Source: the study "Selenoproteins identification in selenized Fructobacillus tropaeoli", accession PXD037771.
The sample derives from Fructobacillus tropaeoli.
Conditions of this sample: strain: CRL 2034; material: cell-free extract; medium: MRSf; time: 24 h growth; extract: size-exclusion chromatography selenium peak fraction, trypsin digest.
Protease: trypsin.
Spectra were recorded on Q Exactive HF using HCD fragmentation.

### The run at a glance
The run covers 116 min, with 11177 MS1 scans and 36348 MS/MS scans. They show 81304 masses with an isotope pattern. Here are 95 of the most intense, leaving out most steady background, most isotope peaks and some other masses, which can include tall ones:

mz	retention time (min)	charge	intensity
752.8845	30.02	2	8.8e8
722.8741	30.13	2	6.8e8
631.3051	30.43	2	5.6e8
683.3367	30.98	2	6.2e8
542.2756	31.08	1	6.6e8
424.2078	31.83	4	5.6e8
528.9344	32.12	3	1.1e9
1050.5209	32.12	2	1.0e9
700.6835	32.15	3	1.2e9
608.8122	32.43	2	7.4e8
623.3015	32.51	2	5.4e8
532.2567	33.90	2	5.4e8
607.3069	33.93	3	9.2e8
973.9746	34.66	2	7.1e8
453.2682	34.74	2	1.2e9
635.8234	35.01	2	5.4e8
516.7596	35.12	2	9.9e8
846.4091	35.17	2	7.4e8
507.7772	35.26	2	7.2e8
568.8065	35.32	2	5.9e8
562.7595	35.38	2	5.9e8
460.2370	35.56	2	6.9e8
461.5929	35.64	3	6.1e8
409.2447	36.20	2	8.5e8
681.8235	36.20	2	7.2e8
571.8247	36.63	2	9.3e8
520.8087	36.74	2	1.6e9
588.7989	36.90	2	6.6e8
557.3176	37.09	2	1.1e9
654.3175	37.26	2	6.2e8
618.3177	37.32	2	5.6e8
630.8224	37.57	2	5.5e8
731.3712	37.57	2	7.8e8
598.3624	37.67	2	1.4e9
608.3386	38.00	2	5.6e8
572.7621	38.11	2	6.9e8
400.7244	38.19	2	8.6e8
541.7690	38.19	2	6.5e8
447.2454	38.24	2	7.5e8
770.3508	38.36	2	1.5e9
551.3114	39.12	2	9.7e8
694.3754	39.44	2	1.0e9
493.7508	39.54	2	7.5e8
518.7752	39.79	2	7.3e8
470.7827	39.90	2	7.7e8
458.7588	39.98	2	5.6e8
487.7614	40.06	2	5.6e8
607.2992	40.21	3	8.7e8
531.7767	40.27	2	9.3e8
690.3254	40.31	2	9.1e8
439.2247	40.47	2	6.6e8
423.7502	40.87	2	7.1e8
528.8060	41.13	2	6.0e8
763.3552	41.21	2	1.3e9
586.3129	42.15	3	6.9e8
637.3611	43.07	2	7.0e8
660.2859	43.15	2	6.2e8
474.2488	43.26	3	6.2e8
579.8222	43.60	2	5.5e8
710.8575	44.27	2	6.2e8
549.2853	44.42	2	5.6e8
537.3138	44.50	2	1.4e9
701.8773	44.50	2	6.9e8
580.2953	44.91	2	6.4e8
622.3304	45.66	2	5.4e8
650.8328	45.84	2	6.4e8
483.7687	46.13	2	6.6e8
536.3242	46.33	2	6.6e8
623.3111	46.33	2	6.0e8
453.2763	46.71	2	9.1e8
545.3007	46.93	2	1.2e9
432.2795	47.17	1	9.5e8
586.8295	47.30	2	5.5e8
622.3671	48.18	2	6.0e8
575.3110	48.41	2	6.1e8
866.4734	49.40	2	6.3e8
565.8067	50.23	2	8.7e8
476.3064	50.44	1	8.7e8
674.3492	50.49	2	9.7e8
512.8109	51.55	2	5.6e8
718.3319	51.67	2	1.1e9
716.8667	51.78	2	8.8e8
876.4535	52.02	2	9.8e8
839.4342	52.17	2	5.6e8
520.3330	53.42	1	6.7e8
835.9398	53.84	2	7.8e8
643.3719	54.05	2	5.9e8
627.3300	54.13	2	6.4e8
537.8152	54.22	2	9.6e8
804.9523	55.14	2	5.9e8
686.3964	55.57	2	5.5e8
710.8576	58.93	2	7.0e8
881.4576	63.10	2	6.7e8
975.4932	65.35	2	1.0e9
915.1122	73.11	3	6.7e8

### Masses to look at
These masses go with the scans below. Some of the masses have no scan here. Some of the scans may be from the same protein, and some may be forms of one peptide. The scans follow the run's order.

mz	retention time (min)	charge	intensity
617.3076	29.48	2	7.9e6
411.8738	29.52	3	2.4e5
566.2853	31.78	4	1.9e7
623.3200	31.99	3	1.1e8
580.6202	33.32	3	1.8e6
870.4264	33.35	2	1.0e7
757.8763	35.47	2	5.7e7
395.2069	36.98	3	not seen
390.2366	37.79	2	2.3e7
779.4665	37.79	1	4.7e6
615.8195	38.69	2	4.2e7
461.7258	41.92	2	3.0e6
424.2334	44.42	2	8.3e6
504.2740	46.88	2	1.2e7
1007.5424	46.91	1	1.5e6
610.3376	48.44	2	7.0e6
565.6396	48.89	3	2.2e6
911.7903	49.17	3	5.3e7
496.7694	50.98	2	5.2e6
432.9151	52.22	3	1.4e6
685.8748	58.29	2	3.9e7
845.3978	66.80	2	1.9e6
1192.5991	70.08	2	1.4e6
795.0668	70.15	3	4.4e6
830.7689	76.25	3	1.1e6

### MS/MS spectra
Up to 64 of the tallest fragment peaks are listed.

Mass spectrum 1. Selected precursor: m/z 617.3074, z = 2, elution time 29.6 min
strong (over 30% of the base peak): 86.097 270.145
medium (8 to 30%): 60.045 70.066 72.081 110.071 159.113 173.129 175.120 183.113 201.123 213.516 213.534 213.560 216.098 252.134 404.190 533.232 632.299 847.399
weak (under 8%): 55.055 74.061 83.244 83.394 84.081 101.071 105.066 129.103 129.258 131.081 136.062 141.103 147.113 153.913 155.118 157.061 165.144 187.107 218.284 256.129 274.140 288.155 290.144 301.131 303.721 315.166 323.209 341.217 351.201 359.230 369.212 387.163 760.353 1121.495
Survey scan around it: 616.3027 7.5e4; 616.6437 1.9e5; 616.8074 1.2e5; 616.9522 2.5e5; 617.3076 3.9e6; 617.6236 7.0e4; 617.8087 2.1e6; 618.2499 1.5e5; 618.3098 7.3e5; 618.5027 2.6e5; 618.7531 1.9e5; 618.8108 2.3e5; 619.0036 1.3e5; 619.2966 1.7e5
Marked peaks:
175.120,y1
290.144,y2
404.190,y3
533.232,y4
632.299,y5
760.353,y6
847.399,y7
201.123,b2
288.155,b3
387.163,y3-NH3
183.113,b2-H2O
270.145,b3-H2O
369.212,b4-H2O
173.129,a2
159.113,internal-SV-CO
187.107,internal-SV
216.098,internal-SQ
256.129,internal-SSV-H2O
274.140,internal-SSV
315.166,internal-VSQ
60.045,immonium S
72.081,immonium V
86.097,immonium L/I
101.071,immonium Q
Leading candidate: LSSVSQVENDR
Probability correct: 99%
From: Rqc2 homolog RqcH (rqcH, A0ABN9YR85)

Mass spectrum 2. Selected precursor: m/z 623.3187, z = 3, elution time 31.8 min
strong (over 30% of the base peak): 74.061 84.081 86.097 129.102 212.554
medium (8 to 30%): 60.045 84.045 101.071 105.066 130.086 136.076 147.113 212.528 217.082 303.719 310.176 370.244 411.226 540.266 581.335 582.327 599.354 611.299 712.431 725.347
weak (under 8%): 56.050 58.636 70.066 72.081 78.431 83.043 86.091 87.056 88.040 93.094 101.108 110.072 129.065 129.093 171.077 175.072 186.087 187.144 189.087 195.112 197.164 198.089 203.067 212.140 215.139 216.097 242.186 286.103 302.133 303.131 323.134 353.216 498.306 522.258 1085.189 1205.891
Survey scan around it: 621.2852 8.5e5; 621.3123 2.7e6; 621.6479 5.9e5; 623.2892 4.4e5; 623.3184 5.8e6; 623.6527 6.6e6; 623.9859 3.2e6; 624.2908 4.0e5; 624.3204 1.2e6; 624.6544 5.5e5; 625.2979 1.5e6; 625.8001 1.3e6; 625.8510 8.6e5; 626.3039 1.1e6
Marked peaks:
147.113,y1
74.061,y1++
310.176,y2
411.226,y3
540.266,y4
611.299,y5
725.347,y6
242.186,b2
370.244,b3
498.306,b4
599.354,b5
712.431,b6
129.102,y1-H2O
130.086,y1-NH3
522.258,y4-H2O
353.216,b3-NH3
581.335,b5-H2O
582.327,b5-NH3
101.108,a1
175.072,internal-DS-CO
186.087,internal-NA
187.144,internal-TL-CO
189.087,internal-TD-CO
198.089,internal-SQ-H2O
203.067,internal-DS
215.139,internal-TL
216.097,internal-SQ
217.082,internal-TD
302.133,internal-AET
60.045,immonium S
84.045,immonium E-H2O
84.081,immonium K-NH3
86.097,immonium L/I
87.056,immonium N
88.040,immonium D
101.071,immonium Q
136.076,immonium Y
Leading candidate: KLQQTLTDSQNAETYK
Probability correct: 99%
From: Rqc2 homolog RqcH (rqcH, A0ABN9YR85)

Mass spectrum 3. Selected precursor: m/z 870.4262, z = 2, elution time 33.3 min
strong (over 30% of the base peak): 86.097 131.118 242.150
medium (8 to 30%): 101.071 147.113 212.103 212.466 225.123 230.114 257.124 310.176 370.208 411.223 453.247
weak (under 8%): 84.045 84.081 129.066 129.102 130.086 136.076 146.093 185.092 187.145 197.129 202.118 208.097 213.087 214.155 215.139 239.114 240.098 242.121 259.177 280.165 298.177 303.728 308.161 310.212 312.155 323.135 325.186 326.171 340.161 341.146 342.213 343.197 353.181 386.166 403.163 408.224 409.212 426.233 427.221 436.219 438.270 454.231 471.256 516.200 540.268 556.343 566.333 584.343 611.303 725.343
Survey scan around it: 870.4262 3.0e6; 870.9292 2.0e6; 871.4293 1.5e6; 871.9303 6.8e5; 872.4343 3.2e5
Compared with scan 2, the neutral mass is about 128.10 Da lighter. Recurring here: scan 2's y1, y2, y3, y4, y5 and y6. Moved by the same mass: that scan's b3 to 242.150 (b2 here), b4 to 370.208 (b3 here), b5 to 471.256 (b4 here), b6 to 584.343 (b5 here).
Marked peaks:
147.113,y1
310.176,y2
411.223,y3
540.268,y4
611.303,y5
725.343,y6
242.150,b2
370.208,b3
471.256,b4
584.343,b5
129.102,y1-H2O
130.086,y1-NH3
225.123,b2-NH3
353.181,b3-NH3
453.247,b4-H2O
454.231,b4-NH3
566.333,b5-H2O
214.155,a2
342.213,a3
556.343,a5
187.145,internal-TL-CO
197.129,internal-TL-H2O
202.118,internal-QT-CO
212.103,internal-QT-H2O
215.139,internal-TL
230.114,internal-QT
257.124,internal-QQ
325.186,internal-QTL-H2O
343.197,internal-QTL
84.045,immonium E-H2O
84.081,immonium K-NH3
86.097,immonium L/I
101.071,immonium Q
136.076,immonium Y
Leading candidate: LQQTLTDSQNAETYK
Probability correct: 99%
From: Rqc2 homolog RqcH (rqcH, A0ABN9YR85)

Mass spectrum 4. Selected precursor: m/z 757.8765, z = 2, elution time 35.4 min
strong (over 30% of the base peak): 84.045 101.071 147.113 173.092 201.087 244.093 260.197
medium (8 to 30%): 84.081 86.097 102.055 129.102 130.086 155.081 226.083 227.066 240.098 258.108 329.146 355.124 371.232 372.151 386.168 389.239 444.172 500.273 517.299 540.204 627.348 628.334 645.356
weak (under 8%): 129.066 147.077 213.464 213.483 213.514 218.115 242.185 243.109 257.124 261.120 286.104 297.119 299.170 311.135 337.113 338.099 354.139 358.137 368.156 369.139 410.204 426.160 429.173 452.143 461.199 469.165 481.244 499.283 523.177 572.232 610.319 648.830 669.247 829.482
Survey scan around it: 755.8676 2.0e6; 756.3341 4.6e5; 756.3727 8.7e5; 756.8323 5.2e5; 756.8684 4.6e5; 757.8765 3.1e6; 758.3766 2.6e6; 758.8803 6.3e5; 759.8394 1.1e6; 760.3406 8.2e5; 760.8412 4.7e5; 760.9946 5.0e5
Marked peaks:
147.113,y1
260.197,y2
389.239,y3
517.299,y4
645.356,y5
829.482,y7
201.087,b2
329.146,b3
444.172,b4
572.232,b5
129.102,y1-H2O
130.086,y1-NH3
242.185,y2-H2O
371.232,y3-H2O
499.283,y4-H2O
500.273,y4-NH3
627.348,y5-H2O
628.334,y5-NH3
648.830,y11-H2O++
311.135,b3-H2O
426.160,b4-H2O
669.247,b6-NH3
173.092,a2
240.098,internal-EQ-H2O
243.109,internal-QN
244.093,internal-QD
257.124,internal-QQ
258.108,internal-EQ
299.170,internal-NAI
358.137,internal-DQN
368.156,internal-QQE-H2O
372.151,internal-QDQ
386.168,internal-QQE
429.173,internal-DQNA
84.045,immonium E-H2O
84.081,immonium K-NH3
86.097,immonium L/I
101.071,immonium Q
102.055,immonium E
Leading candidate: AEQDQNAIQQELK
Probability correct: 99%
From: Amino acid transporter (FTRO_0070620, A0A3F3HAR8)

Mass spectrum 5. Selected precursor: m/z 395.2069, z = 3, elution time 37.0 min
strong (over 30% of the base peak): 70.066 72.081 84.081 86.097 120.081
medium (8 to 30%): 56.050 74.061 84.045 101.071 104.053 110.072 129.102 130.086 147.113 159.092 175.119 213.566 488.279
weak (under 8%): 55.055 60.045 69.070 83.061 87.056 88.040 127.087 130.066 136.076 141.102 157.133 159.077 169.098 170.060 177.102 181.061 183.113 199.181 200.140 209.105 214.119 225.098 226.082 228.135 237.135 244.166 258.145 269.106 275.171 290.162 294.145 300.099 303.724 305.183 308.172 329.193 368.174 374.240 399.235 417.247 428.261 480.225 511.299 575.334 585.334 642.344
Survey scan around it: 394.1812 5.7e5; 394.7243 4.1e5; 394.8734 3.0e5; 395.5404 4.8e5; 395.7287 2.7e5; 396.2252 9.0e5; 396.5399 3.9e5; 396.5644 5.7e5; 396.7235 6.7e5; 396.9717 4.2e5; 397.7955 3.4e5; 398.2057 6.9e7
Marked peaks:
147.113,y1
74.061,y1++
275.171,y2
374.240,y3
511.299,y4
642.344,y5
129.102,y1-H2O
130.086,y1-NH3
258.145,y2-NH3
225.098,b2-H2O
226.082,b2-NH3
101.071,a1
200.140,internal-NI-CO
228.135,internal-NI
237.135,internal-HV
269.106,internal-MH
368.174,internal-MHV
72.081,immonium V
84.045,immonium Q-NH3
84.081,immonium K-NH3
86.097,immonium L/I
87.056,immonium N
104.053,immonium M
110.072,immonium H
159.092,immonium W
Leading candidate: QNIWMHVQK
Probability correct: 80%
Close rivals: another sequence or form, probability 20%
From: Rqc2 homolog RqcH (rqcH, A0ABN9YR85), if the peptide is right

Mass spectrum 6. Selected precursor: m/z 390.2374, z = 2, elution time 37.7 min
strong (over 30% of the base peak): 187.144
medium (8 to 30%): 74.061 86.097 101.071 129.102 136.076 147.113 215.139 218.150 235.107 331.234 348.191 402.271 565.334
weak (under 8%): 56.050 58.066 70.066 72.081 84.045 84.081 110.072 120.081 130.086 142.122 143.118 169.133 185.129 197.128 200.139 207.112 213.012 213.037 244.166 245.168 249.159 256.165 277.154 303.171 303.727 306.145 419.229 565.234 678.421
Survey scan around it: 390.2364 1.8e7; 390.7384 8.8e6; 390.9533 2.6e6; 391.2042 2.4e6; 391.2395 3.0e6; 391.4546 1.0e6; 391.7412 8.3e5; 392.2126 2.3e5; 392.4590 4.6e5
Marked peaks:
147.113,y1
218.150,y2
331.234,y3
402.271,y4
565.334,y5
678.421,y6
215.139,b2
129.102,y1-H2O
130.086,y1-NH3
200.139,y2-H2O
197.128,b2-H2O
74.061,a1
187.144,a2
185.129,internal-AL
207.112,internal-YA-CO
235.107,internal-YA
249.159,internal-LY-CO
256.165,internal-ALA
277.154,internal-LY
348.191,internal-LYA
419.229,internal-YALA
84.081,immonium K-NH3
86.097,immonium L/I
136.076,immonium Y
Leading candidate: TLYALAK
Probability correct: 99%
From: Amino acid transporter (FTRO_0070620, A0A3F3HAR8)

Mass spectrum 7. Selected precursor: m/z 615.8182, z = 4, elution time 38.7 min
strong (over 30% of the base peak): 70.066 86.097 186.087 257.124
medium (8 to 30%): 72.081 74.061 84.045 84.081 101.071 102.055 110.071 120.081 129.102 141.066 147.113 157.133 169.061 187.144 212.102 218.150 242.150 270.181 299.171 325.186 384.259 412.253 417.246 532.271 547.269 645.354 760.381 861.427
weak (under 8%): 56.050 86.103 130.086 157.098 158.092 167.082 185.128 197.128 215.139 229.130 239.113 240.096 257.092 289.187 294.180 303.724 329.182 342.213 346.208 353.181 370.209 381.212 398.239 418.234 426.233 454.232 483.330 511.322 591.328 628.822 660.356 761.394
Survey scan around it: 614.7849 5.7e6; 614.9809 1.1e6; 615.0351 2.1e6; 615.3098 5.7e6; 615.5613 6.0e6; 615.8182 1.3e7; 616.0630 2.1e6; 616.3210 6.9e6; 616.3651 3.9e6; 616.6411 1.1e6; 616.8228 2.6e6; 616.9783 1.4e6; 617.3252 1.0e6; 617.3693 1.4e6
Marked peaks:
147.113,y1
74.061,y1++
218.150,y2
289.187,y3
418.234,y4
547.269,y5
660.356,y6
761.394,y7
381.212,y7++
591.328,b6
628.822,b12++
129.102,y1-H2O
130.086,y1-NH3
70.066,immonium P
72.081,immonium V
84.045,immonium E-H2O
84.081,immonium K-NH3
86.097,immonium L/I
101.071,immonium Q
102.055,immonium E
110.071,immonium H
Leading candidate: LPGSHVIVHSDNPSQETIEEAAK as its M+2 isotope
Probability correct: 90%
From: Rqc2 homolog RqcH (rqcH, A0ABN9YR85)

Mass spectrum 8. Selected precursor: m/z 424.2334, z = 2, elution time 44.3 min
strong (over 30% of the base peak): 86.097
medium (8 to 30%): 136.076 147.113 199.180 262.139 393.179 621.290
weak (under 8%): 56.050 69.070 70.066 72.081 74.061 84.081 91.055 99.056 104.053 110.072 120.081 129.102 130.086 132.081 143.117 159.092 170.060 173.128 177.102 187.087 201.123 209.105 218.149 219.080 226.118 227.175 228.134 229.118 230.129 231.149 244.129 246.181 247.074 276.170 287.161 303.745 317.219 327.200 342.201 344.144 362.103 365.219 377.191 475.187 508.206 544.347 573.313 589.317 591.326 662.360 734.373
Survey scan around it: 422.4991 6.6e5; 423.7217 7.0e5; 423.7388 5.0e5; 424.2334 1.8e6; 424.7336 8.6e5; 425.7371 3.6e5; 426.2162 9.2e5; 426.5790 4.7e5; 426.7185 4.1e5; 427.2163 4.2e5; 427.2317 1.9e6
Marked peaks:
147.113,y1
262.139,y2
393.179,y3
508.206,y4
621.290,y5
734.373,y6
227.175,b2
129.102,y1-H2O
130.086,y1-NH3
244.129,y2-H2O
199.180,a2
201.123,internal-LD-CO
219.080,internal-DM-CO
229.118,internal-LD
247.074,internal-DM
342.201,internal-LLD
362.103,internal-DMD
475.187,internal-LDMD
84.081,immonium K-NH3
86.097,immonium L/I
104.053,immonium M
Leading candidate: ILLDMDK
Probability correct: 99%
From: Rqc2 homolog RqcH (rqcH, A0ABN9YR85)

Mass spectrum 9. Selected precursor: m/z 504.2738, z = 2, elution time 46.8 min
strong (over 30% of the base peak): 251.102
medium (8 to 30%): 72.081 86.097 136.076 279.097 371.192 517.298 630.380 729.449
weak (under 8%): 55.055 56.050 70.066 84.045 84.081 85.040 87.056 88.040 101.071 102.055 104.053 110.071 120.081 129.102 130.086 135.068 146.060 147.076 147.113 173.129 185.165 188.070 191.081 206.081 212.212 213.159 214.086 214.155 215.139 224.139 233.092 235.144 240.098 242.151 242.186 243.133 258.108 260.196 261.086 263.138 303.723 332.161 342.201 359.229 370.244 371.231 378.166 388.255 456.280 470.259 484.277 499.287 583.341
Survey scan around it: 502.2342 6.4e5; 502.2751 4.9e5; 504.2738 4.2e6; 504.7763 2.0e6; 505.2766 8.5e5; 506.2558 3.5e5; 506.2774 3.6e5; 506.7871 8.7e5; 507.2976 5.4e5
Marked peaks:
147.113,y1
260.196,y2
388.255,y3
517.298,y4
630.380,y5
729.449,y6
279.097,b2
378.166,b3
129.102,y1-H2O
130.086,y1-NH3
242.186,y2-H2O
370.244,y3-H2O
371.231,y3-NH3
499.287,y4-H2O
261.086,b2-H2O
88.040,a1
251.102,a2
185.165,internal-VL-CO
213.159,internal-VL
214.155,internal-QL-CO
215.139,internal-LE-CO
235.144,internal-YV-CO
240.098,internal-EQ-H2O
242.151,internal-QL
243.133,internal-LE
258.108,internal-EQ
263.138,internal-YV
342.201,internal-VLE
371.192,internal-LEQ
470.259,internal-VLEQ
484.277,internal-LEQL
72.081,immonium V
84.045,immonium E-H2O
84.081,immonium K-NH3
86.097,immonium L/I
101.071,immonium Q
102.055,immonium E
136.076,immonium Y
Leading candidate: DYVLEQLK
Probability correct: 99%
From: Rqc2 homolog RqcH (rqcH, A0ABN9YR85)

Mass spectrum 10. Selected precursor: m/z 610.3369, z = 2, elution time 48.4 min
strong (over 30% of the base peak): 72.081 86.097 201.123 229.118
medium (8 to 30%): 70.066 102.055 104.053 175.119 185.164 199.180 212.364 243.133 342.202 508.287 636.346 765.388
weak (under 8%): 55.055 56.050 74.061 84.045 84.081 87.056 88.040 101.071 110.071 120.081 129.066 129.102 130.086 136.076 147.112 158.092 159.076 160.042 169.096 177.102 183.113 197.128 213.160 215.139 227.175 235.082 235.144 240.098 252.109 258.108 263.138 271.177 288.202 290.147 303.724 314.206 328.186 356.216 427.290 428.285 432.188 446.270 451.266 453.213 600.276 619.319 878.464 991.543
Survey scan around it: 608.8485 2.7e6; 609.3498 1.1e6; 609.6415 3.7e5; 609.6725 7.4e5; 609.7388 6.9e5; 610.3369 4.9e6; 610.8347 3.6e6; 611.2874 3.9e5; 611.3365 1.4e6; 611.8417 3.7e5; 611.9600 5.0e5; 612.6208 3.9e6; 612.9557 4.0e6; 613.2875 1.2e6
Marked peaks:
175.119,y1
288.202,y2
451.266,y3
508.287,y4
636.346,y5
765.388,y6
878.464,y7
229.118,b2
342.202,b3
158.092,y1-NH3
271.177,y2-NH3
619.319,y5-NH3
201.123,a2
314.206,a3
199.180,internal-LI-CO
215.139,internal-EL-CO
227.175,internal-LI
240.098,internal-EQ-H2O
243.133,internal-EL
258.108,internal-EQ
356.216,internal-ELI
72.081,immonium V
84.045,immonium E-H2O
86.097,immonium L/I
101.071,immonium Q
102.055,immonium E
136.076,immonium Y
Leading candidate: VELIEQGYLR
Probability correct: 99%
From: Rqc2 homolog RqcH (rqcH, A0ABN9YR85)

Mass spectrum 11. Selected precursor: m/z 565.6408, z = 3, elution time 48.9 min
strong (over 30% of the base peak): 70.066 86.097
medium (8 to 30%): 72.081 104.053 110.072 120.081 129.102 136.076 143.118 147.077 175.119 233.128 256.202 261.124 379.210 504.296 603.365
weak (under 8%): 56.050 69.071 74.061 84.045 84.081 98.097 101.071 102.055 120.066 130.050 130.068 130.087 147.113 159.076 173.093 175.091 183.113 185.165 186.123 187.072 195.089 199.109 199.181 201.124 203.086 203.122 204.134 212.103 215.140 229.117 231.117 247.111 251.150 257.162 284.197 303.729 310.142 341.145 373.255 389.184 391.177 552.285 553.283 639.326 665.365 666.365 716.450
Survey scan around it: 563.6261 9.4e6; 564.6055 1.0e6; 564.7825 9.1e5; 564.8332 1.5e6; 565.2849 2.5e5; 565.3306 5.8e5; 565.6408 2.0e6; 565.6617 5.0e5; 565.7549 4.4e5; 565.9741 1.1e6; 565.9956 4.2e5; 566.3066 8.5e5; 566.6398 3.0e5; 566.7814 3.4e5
Marked peaks:
175.119,y1
373.255,y3
504.296,y4
603.365,y5
716.450,y6
251.150,b2
379.210,b3
639.326,b5
257.162,y2-NH3
203.122,internal-VM-CO
212.103,internal-PN
231.117,internal-VM
233.128,internal-PY-CO
261.124,internal-PY
341.145,internal-PNE
389.184,internal-QPY
70.066,immonium P
72.081,immonium V
84.045,immonium E-H2O
86.097,immonium L/I
101.071,immonium Q
102.055,immonium E
104.053,immonium M
110.072,immonium H
136.076,immonium Y
Leading candidate: IHQPYPNEIVMVVR
Probability correct: 99%
From: Rqc2 homolog RqcH (rqcH, A0ABN9YR85)

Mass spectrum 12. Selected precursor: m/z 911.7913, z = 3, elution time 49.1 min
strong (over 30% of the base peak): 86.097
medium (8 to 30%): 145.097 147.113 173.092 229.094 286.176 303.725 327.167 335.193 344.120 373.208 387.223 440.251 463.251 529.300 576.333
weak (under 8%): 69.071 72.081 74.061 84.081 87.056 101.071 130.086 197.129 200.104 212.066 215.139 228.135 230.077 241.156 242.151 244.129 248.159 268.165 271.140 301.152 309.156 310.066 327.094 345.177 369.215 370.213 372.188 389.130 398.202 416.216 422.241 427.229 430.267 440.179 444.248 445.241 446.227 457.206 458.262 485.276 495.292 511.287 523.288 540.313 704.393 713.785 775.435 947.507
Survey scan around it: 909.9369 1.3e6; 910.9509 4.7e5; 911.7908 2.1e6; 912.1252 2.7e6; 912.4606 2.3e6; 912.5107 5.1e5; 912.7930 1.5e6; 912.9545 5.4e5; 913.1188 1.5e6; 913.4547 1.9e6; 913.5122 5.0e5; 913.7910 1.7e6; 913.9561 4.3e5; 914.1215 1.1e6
Marked peaks: nothing assigned
Leading candidate: none found

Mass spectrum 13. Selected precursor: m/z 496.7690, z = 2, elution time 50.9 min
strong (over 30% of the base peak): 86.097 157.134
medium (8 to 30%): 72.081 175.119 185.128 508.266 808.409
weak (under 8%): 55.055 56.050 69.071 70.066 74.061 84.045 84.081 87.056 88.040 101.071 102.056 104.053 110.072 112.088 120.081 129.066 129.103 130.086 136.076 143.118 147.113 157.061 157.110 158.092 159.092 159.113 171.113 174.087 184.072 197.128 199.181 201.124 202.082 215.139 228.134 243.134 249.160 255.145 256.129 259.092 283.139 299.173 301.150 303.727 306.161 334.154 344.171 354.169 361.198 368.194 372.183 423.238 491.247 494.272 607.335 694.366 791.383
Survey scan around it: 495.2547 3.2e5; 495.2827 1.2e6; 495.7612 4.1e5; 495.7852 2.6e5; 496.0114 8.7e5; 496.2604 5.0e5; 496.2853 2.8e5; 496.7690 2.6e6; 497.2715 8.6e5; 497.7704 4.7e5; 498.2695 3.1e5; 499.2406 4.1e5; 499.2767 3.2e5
Marked peaks:
175.119,y1
361.198,y2
508.266,y3
607.335,y4
694.366,y5
808.409,y6
185.128,b2
299.173,b3
157.110,y1-H2O
158.092,y1-NH3
344.171,y2-NH3
791.383,y6-NH3
368.194,b4-H2O
157.134,a2
174.087,internal-NS-CO
184.072,internal-NS-H2O
202.082,internal-NS
228.134,internal-IN
283.139,internal-NSV-H2O
301.150,internal-NSV
306.161,internal-FW-CO
334.154,internal-FW
72.081,immonium V
86.097,immonium L/I
87.056,immonium N
112.088,immonium R-NH3
120.081,immonium F
159.092,immonium W
Leading candidate: AINSVFWR
Probability correct: 99%
From: Amino acid transporter (FTRO_0070620, A0A3F3HAR8)

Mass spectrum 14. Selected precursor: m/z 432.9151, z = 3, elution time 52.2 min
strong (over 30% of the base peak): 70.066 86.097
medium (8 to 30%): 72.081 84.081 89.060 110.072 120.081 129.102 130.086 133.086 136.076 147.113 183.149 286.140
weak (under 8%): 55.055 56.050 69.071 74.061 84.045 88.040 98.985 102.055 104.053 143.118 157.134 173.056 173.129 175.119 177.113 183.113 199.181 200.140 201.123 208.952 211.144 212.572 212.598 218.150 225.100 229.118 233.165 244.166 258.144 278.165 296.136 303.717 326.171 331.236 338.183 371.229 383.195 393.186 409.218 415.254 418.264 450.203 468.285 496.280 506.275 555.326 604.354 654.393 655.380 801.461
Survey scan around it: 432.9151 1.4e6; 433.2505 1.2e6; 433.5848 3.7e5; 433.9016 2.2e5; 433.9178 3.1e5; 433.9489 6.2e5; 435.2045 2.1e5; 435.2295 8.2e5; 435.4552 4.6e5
Marked peaks:
147.113,y1
74.061,y1++
218.150,y2
331.236,y3
418.264,y4
555.326,y5
278.165,y5++
654.393,y6
801.461,y7
211.144,b2
326.171,b3
383.195,b4
496.280,b5
129.102,y1-H2O
130.086,y1-NH3
200.140,y2-H2O
201.123,y2-NH3
183.149,a2
468.285,a5
173.056,internal-DG
225.100,internal-HS
229.118,internal-LD
286.140,internal-LDG
338.183,internal-HSL
409.218,internal-HSLA
70.066,immonium P
72.081,immonium V
84.081,immonium K-NH3
86.097,immonium L/I
88.040,immonium D
110.072,immonium H
120.081,immonium F
Leading candidate: PLDGLFVHSLAK
Probability correct: 99%
From: Rqc2 homolog RqcH (rqcH, A0ABN9YR85)

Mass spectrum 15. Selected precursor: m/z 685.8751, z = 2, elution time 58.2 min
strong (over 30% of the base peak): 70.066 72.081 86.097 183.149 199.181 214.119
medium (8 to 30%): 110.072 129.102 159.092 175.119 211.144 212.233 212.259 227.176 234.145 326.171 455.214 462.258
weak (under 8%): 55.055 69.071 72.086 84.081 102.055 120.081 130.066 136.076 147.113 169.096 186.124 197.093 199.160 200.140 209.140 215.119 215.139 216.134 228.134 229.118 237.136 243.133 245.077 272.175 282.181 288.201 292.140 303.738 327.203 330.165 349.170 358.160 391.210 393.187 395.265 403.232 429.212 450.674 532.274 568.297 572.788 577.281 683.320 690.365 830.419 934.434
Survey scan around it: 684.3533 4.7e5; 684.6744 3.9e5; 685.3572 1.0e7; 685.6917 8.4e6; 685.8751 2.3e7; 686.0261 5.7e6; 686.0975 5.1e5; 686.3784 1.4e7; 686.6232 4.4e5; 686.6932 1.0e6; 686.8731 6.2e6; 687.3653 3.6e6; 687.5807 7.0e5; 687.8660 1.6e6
Marked peaks:
147.113,y1
234.145,y2
349.170,y3
462.258,y4
577.281,y5
690.365,y6
934.434,y8
572.788,y10++
227.176,b2
129.102,y1-H2O
216.134,y2-H2O
199.181,a2
183.149,internal-IP-CO
211.144,internal-IP
215.139,internal-EI-CO
229.118,internal-LD
243.133,internal-EI
245.077,internal-DE
326.171,internal-PLD
358.160,internal-LDE
455.214,internal-PLDE
568.297,internal-PLDEI
683.320,internal-PLDEID
70.066,immonium P
84.081,immonium K-NH3
86.097,immonium L/I
102.055,immonium E
Leading candidate: LIPLDEIDLDSK
Probability correct: 99%
From: Amino acid transporter (FTRO_0070620, A0A3F3HAR8)

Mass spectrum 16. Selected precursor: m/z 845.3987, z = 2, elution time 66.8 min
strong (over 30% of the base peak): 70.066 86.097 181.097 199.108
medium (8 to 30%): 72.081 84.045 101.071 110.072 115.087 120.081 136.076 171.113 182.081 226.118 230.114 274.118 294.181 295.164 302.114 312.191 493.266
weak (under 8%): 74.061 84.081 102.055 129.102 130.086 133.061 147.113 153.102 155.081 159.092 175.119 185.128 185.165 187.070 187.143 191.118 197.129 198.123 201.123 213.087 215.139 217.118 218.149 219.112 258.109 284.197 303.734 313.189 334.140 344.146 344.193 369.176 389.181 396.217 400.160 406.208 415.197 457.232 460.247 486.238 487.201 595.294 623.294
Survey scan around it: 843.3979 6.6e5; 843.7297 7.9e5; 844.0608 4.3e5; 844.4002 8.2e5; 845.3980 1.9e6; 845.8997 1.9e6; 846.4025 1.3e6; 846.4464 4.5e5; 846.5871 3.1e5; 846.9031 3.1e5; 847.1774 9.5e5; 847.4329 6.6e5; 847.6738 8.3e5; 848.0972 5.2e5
Marked peaks:
182.081,y1
295.164,y2
396.217,y3
493.266,y4
302.114,b2
415.197,b3
486.238,b4
623.294,b5
274.118,a2
171.113,internal-PT-CO
181.097,internal-PT-H2O
185.128,internal-LA
187.143,internal-TL-CO
197.129,internal-TL-H2O
198.123,internal-PQ-CO
199.108,internal-PT
215.139,internal-TL
226.118,internal-PQ
294.181,internal-PTL-H2O
312.191,internal-PTL
400.160,internal-HFD
70.066,immonium P
74.061,immonium T
84.045,immonium Q-NH3
86.097,immonium L/I
101.071,immonium Q
110.072,immonium H
120.081,immonium F
136.076,immonium Y
159.092,immonium W
Leading candidate: DWLAHFDSPQPTLY
Probability correct: 99%
From: Rqc2 homolog RqcH (rqcH, A0ABN9YR85)

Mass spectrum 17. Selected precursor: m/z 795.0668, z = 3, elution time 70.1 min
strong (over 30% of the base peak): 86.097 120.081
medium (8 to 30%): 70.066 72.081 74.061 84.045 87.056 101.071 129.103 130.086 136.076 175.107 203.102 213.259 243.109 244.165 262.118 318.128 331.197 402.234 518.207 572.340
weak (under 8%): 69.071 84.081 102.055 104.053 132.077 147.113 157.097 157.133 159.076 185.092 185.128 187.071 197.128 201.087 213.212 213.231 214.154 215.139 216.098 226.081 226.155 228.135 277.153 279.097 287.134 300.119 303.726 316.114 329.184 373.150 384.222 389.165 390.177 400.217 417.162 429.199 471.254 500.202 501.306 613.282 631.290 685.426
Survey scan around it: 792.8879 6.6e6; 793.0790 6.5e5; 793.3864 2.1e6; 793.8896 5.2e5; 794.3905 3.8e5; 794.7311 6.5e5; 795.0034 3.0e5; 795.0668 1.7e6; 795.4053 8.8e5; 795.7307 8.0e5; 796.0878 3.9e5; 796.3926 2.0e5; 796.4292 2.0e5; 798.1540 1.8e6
Marked peaks:
147.113,y1
74.061,y1++
244.165,y2
331.197,y3
402.234,y4
501.306,y5
572.340,y6
685.426,y7
203.102,b2
318.128,b3
389.165,b4
518.207,b5
631.290,b6
129.103,y1-H2O
130.086,y1-NH3
226.155,y2-H2O
157.097,y3-H2O++
384.222,y4-H2O
185.092,b2-H2O
300.119,b3-H2O
500.202,b5-H2O
613.282,b6-H2O
175.107,a2
157.133,internal-IA-CO
159.076,internal-AS
185.128,internal-IA
187.071,internal-DA
201.087,internal-AE
216.098,internal-SQ
243.109,internal-NQ
262.118,internal-FN
279.097,internal-DY
287.134,internal-ASQ
316.114,internal-DAE
329.184,internal-SQL
390.177,internal-FNQ
400.217,internal-QIAS
417.162,internal-TDAE
429.199,internal-DAEI
70.066,immonium P
72.081,immonium V
84.045,immonium E-H2O
84.081,immonium K-NH3
86.097,immonium L/I
87.056,immonium N
101.071,immonium Q
102.055,immonium E
120.081,immonium F
136.076,immonium Y
Leading candidate: TTDAEIDYFNQIASQLAVASPK as its M+1 isotope
Probability correct: 98%
From: Rqc2 homolog RqcH (rqcH, A0ABN9YR85)

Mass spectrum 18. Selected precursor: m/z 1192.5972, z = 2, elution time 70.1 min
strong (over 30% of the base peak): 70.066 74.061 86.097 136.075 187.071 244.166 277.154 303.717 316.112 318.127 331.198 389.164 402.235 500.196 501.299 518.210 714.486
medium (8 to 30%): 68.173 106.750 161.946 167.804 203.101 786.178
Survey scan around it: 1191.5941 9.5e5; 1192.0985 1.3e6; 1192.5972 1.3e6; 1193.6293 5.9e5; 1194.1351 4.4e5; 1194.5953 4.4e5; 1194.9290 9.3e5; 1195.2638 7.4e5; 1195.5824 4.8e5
Marked peaks:
244.166,y2
331.198,y3
402.235,y4
501.299,y5
203.101,b2
318.127,b3
389.164,b4
518.210,b5
500.196,b5-H2O
74.061,a1
187.071,internal-DA
316.112,internal-DAE
70.066,immonium P
86.097,immonium L/I
136.075,immonium Y
Leading candidate: TTDAEIDYFNQIASQLAVASPK as its M+2 isotope
Probability correct: 90%
From: Rqc2 homolog RqcH (rqcH, A0ABN9YR85)

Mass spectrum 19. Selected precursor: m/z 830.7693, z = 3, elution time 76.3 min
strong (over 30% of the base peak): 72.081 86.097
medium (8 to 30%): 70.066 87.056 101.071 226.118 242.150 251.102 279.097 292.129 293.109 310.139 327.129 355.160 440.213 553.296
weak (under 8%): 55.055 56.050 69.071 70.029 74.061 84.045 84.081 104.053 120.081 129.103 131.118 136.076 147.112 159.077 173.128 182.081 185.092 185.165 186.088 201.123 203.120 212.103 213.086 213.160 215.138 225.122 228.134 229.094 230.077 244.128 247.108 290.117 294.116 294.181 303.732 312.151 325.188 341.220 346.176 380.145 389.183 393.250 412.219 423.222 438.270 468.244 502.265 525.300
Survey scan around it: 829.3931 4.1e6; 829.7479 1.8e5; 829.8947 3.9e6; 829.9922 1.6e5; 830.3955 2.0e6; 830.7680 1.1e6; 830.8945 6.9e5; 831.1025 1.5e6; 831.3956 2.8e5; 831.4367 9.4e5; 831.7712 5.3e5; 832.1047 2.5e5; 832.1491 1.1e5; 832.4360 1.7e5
Marked peaks:
147.112,y1
74.061,y1++
294.181,y2
393.250,y3
213.086,b2
327.129,b3
440.213,b4
553.296,b5
129.103,y1-H2O
185.092,a2
412.219,a4
525.300,a5
159.077,internal-SA
173.128,internal-LS-CO
185.165,internal-IV-CO
186.088,internal-AN
201.123,internal-LS
212.103,internal-PN
213.160,internal-IV
215.138,internal-IT
228.134,internal-NL
229.094,internal-NN
230.077,internal-ND
325.188,internal-PNL
341.220,internal-NLL
346.176,internal-PFT
438.270,internal-PNLL
70.066,immonium P
72.081,immonium V
84.081,immonium K-NH3
86.097,immonium L/I
87.056,immonium N
120.081,immonium F
Leading candidate: DPNLLSAANNNDITVSPFTIVFK
Probability correct: 90%
From: Amino acid transporter (FTRO_0070620, A0A3F3HAR8)

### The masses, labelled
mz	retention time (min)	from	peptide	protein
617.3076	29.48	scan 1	LSSVSQVENDR	rqcH
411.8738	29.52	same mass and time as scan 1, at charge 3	LSSVSQVENDR	rqcH
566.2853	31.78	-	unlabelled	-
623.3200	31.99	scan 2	KLQQTLTDSQNAETYK	rqcH
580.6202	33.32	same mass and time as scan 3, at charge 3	LQQTLTDSQNAETYK	rqcH
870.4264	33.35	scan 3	LQQTLTDSQNAETYK	rqcH
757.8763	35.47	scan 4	AEQDQNAIQQELK	Amino acid transporter (A0A3F3HAR8)
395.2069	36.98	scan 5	QNIWMHVQK (uncertain)	rqcH, if the peptide is right
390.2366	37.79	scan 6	TLYALAK	Amino acid transporter (A0A3F3HAR8)
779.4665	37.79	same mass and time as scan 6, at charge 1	TLYALAK	Amino acid transporter (A0A3F3HAR8)
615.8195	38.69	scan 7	LPGSHVIVHSDNPSQETIEEAAK as its M+2 isotope	rqcH
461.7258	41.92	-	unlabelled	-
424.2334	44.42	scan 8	ILLDMDK	rqcH
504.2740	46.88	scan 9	DYVLEQLK	rqcH
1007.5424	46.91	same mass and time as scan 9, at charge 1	DYVLEQLK	rqcH
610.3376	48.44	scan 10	VELIEQGYLR	rqcH
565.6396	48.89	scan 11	IHQPYPNEIVMVVR	rqcH
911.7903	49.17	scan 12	unlabelled	-
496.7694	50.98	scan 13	AINSVFWR	Amino acid transporter (A0A3F3HAR8)
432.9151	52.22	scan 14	PLDGLFVHSLAK	rqcH
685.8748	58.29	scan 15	LIPLDEIDLDSK	Amino acid transporter (A0A3F3HAR8)
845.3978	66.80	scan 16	DWLAHFDSPQPTLY	rqcH
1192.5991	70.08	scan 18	TTDAEIDYFNQIASQLAVASPK as its M+2 isotope	rqcH
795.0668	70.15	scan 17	TTDAEIDYFNQIASQLAVASPK as its M+1 isotope	rqcH
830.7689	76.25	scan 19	DPNLLSAANNNDITVSPFTIVFK	Amino acid transporter (A0A3F3HAR8)

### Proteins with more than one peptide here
- Scans 1, 2, 3, 7, 8, 9, 10, 11, 14, 16, 17 and 18: 11 peptides of Rqc2 homolog RqcH (rqcH, A0ABN9YR85). These scans cover residues 2-13, 27-40, 88-98, 184-190, 228-241, 307-322, 383-412, 419-428 and 490-512 of its 570 residues. Scan 5 may belong here too.
- Scans 4, 6, 13, 15 and 19: 5 peptides of Amino acid transporter (FTRO_0070620, A0A3F3HAR8). These scans cover residues 4-16, 238-245, 265-287, 320-326 and 471-482 of its 485 residues.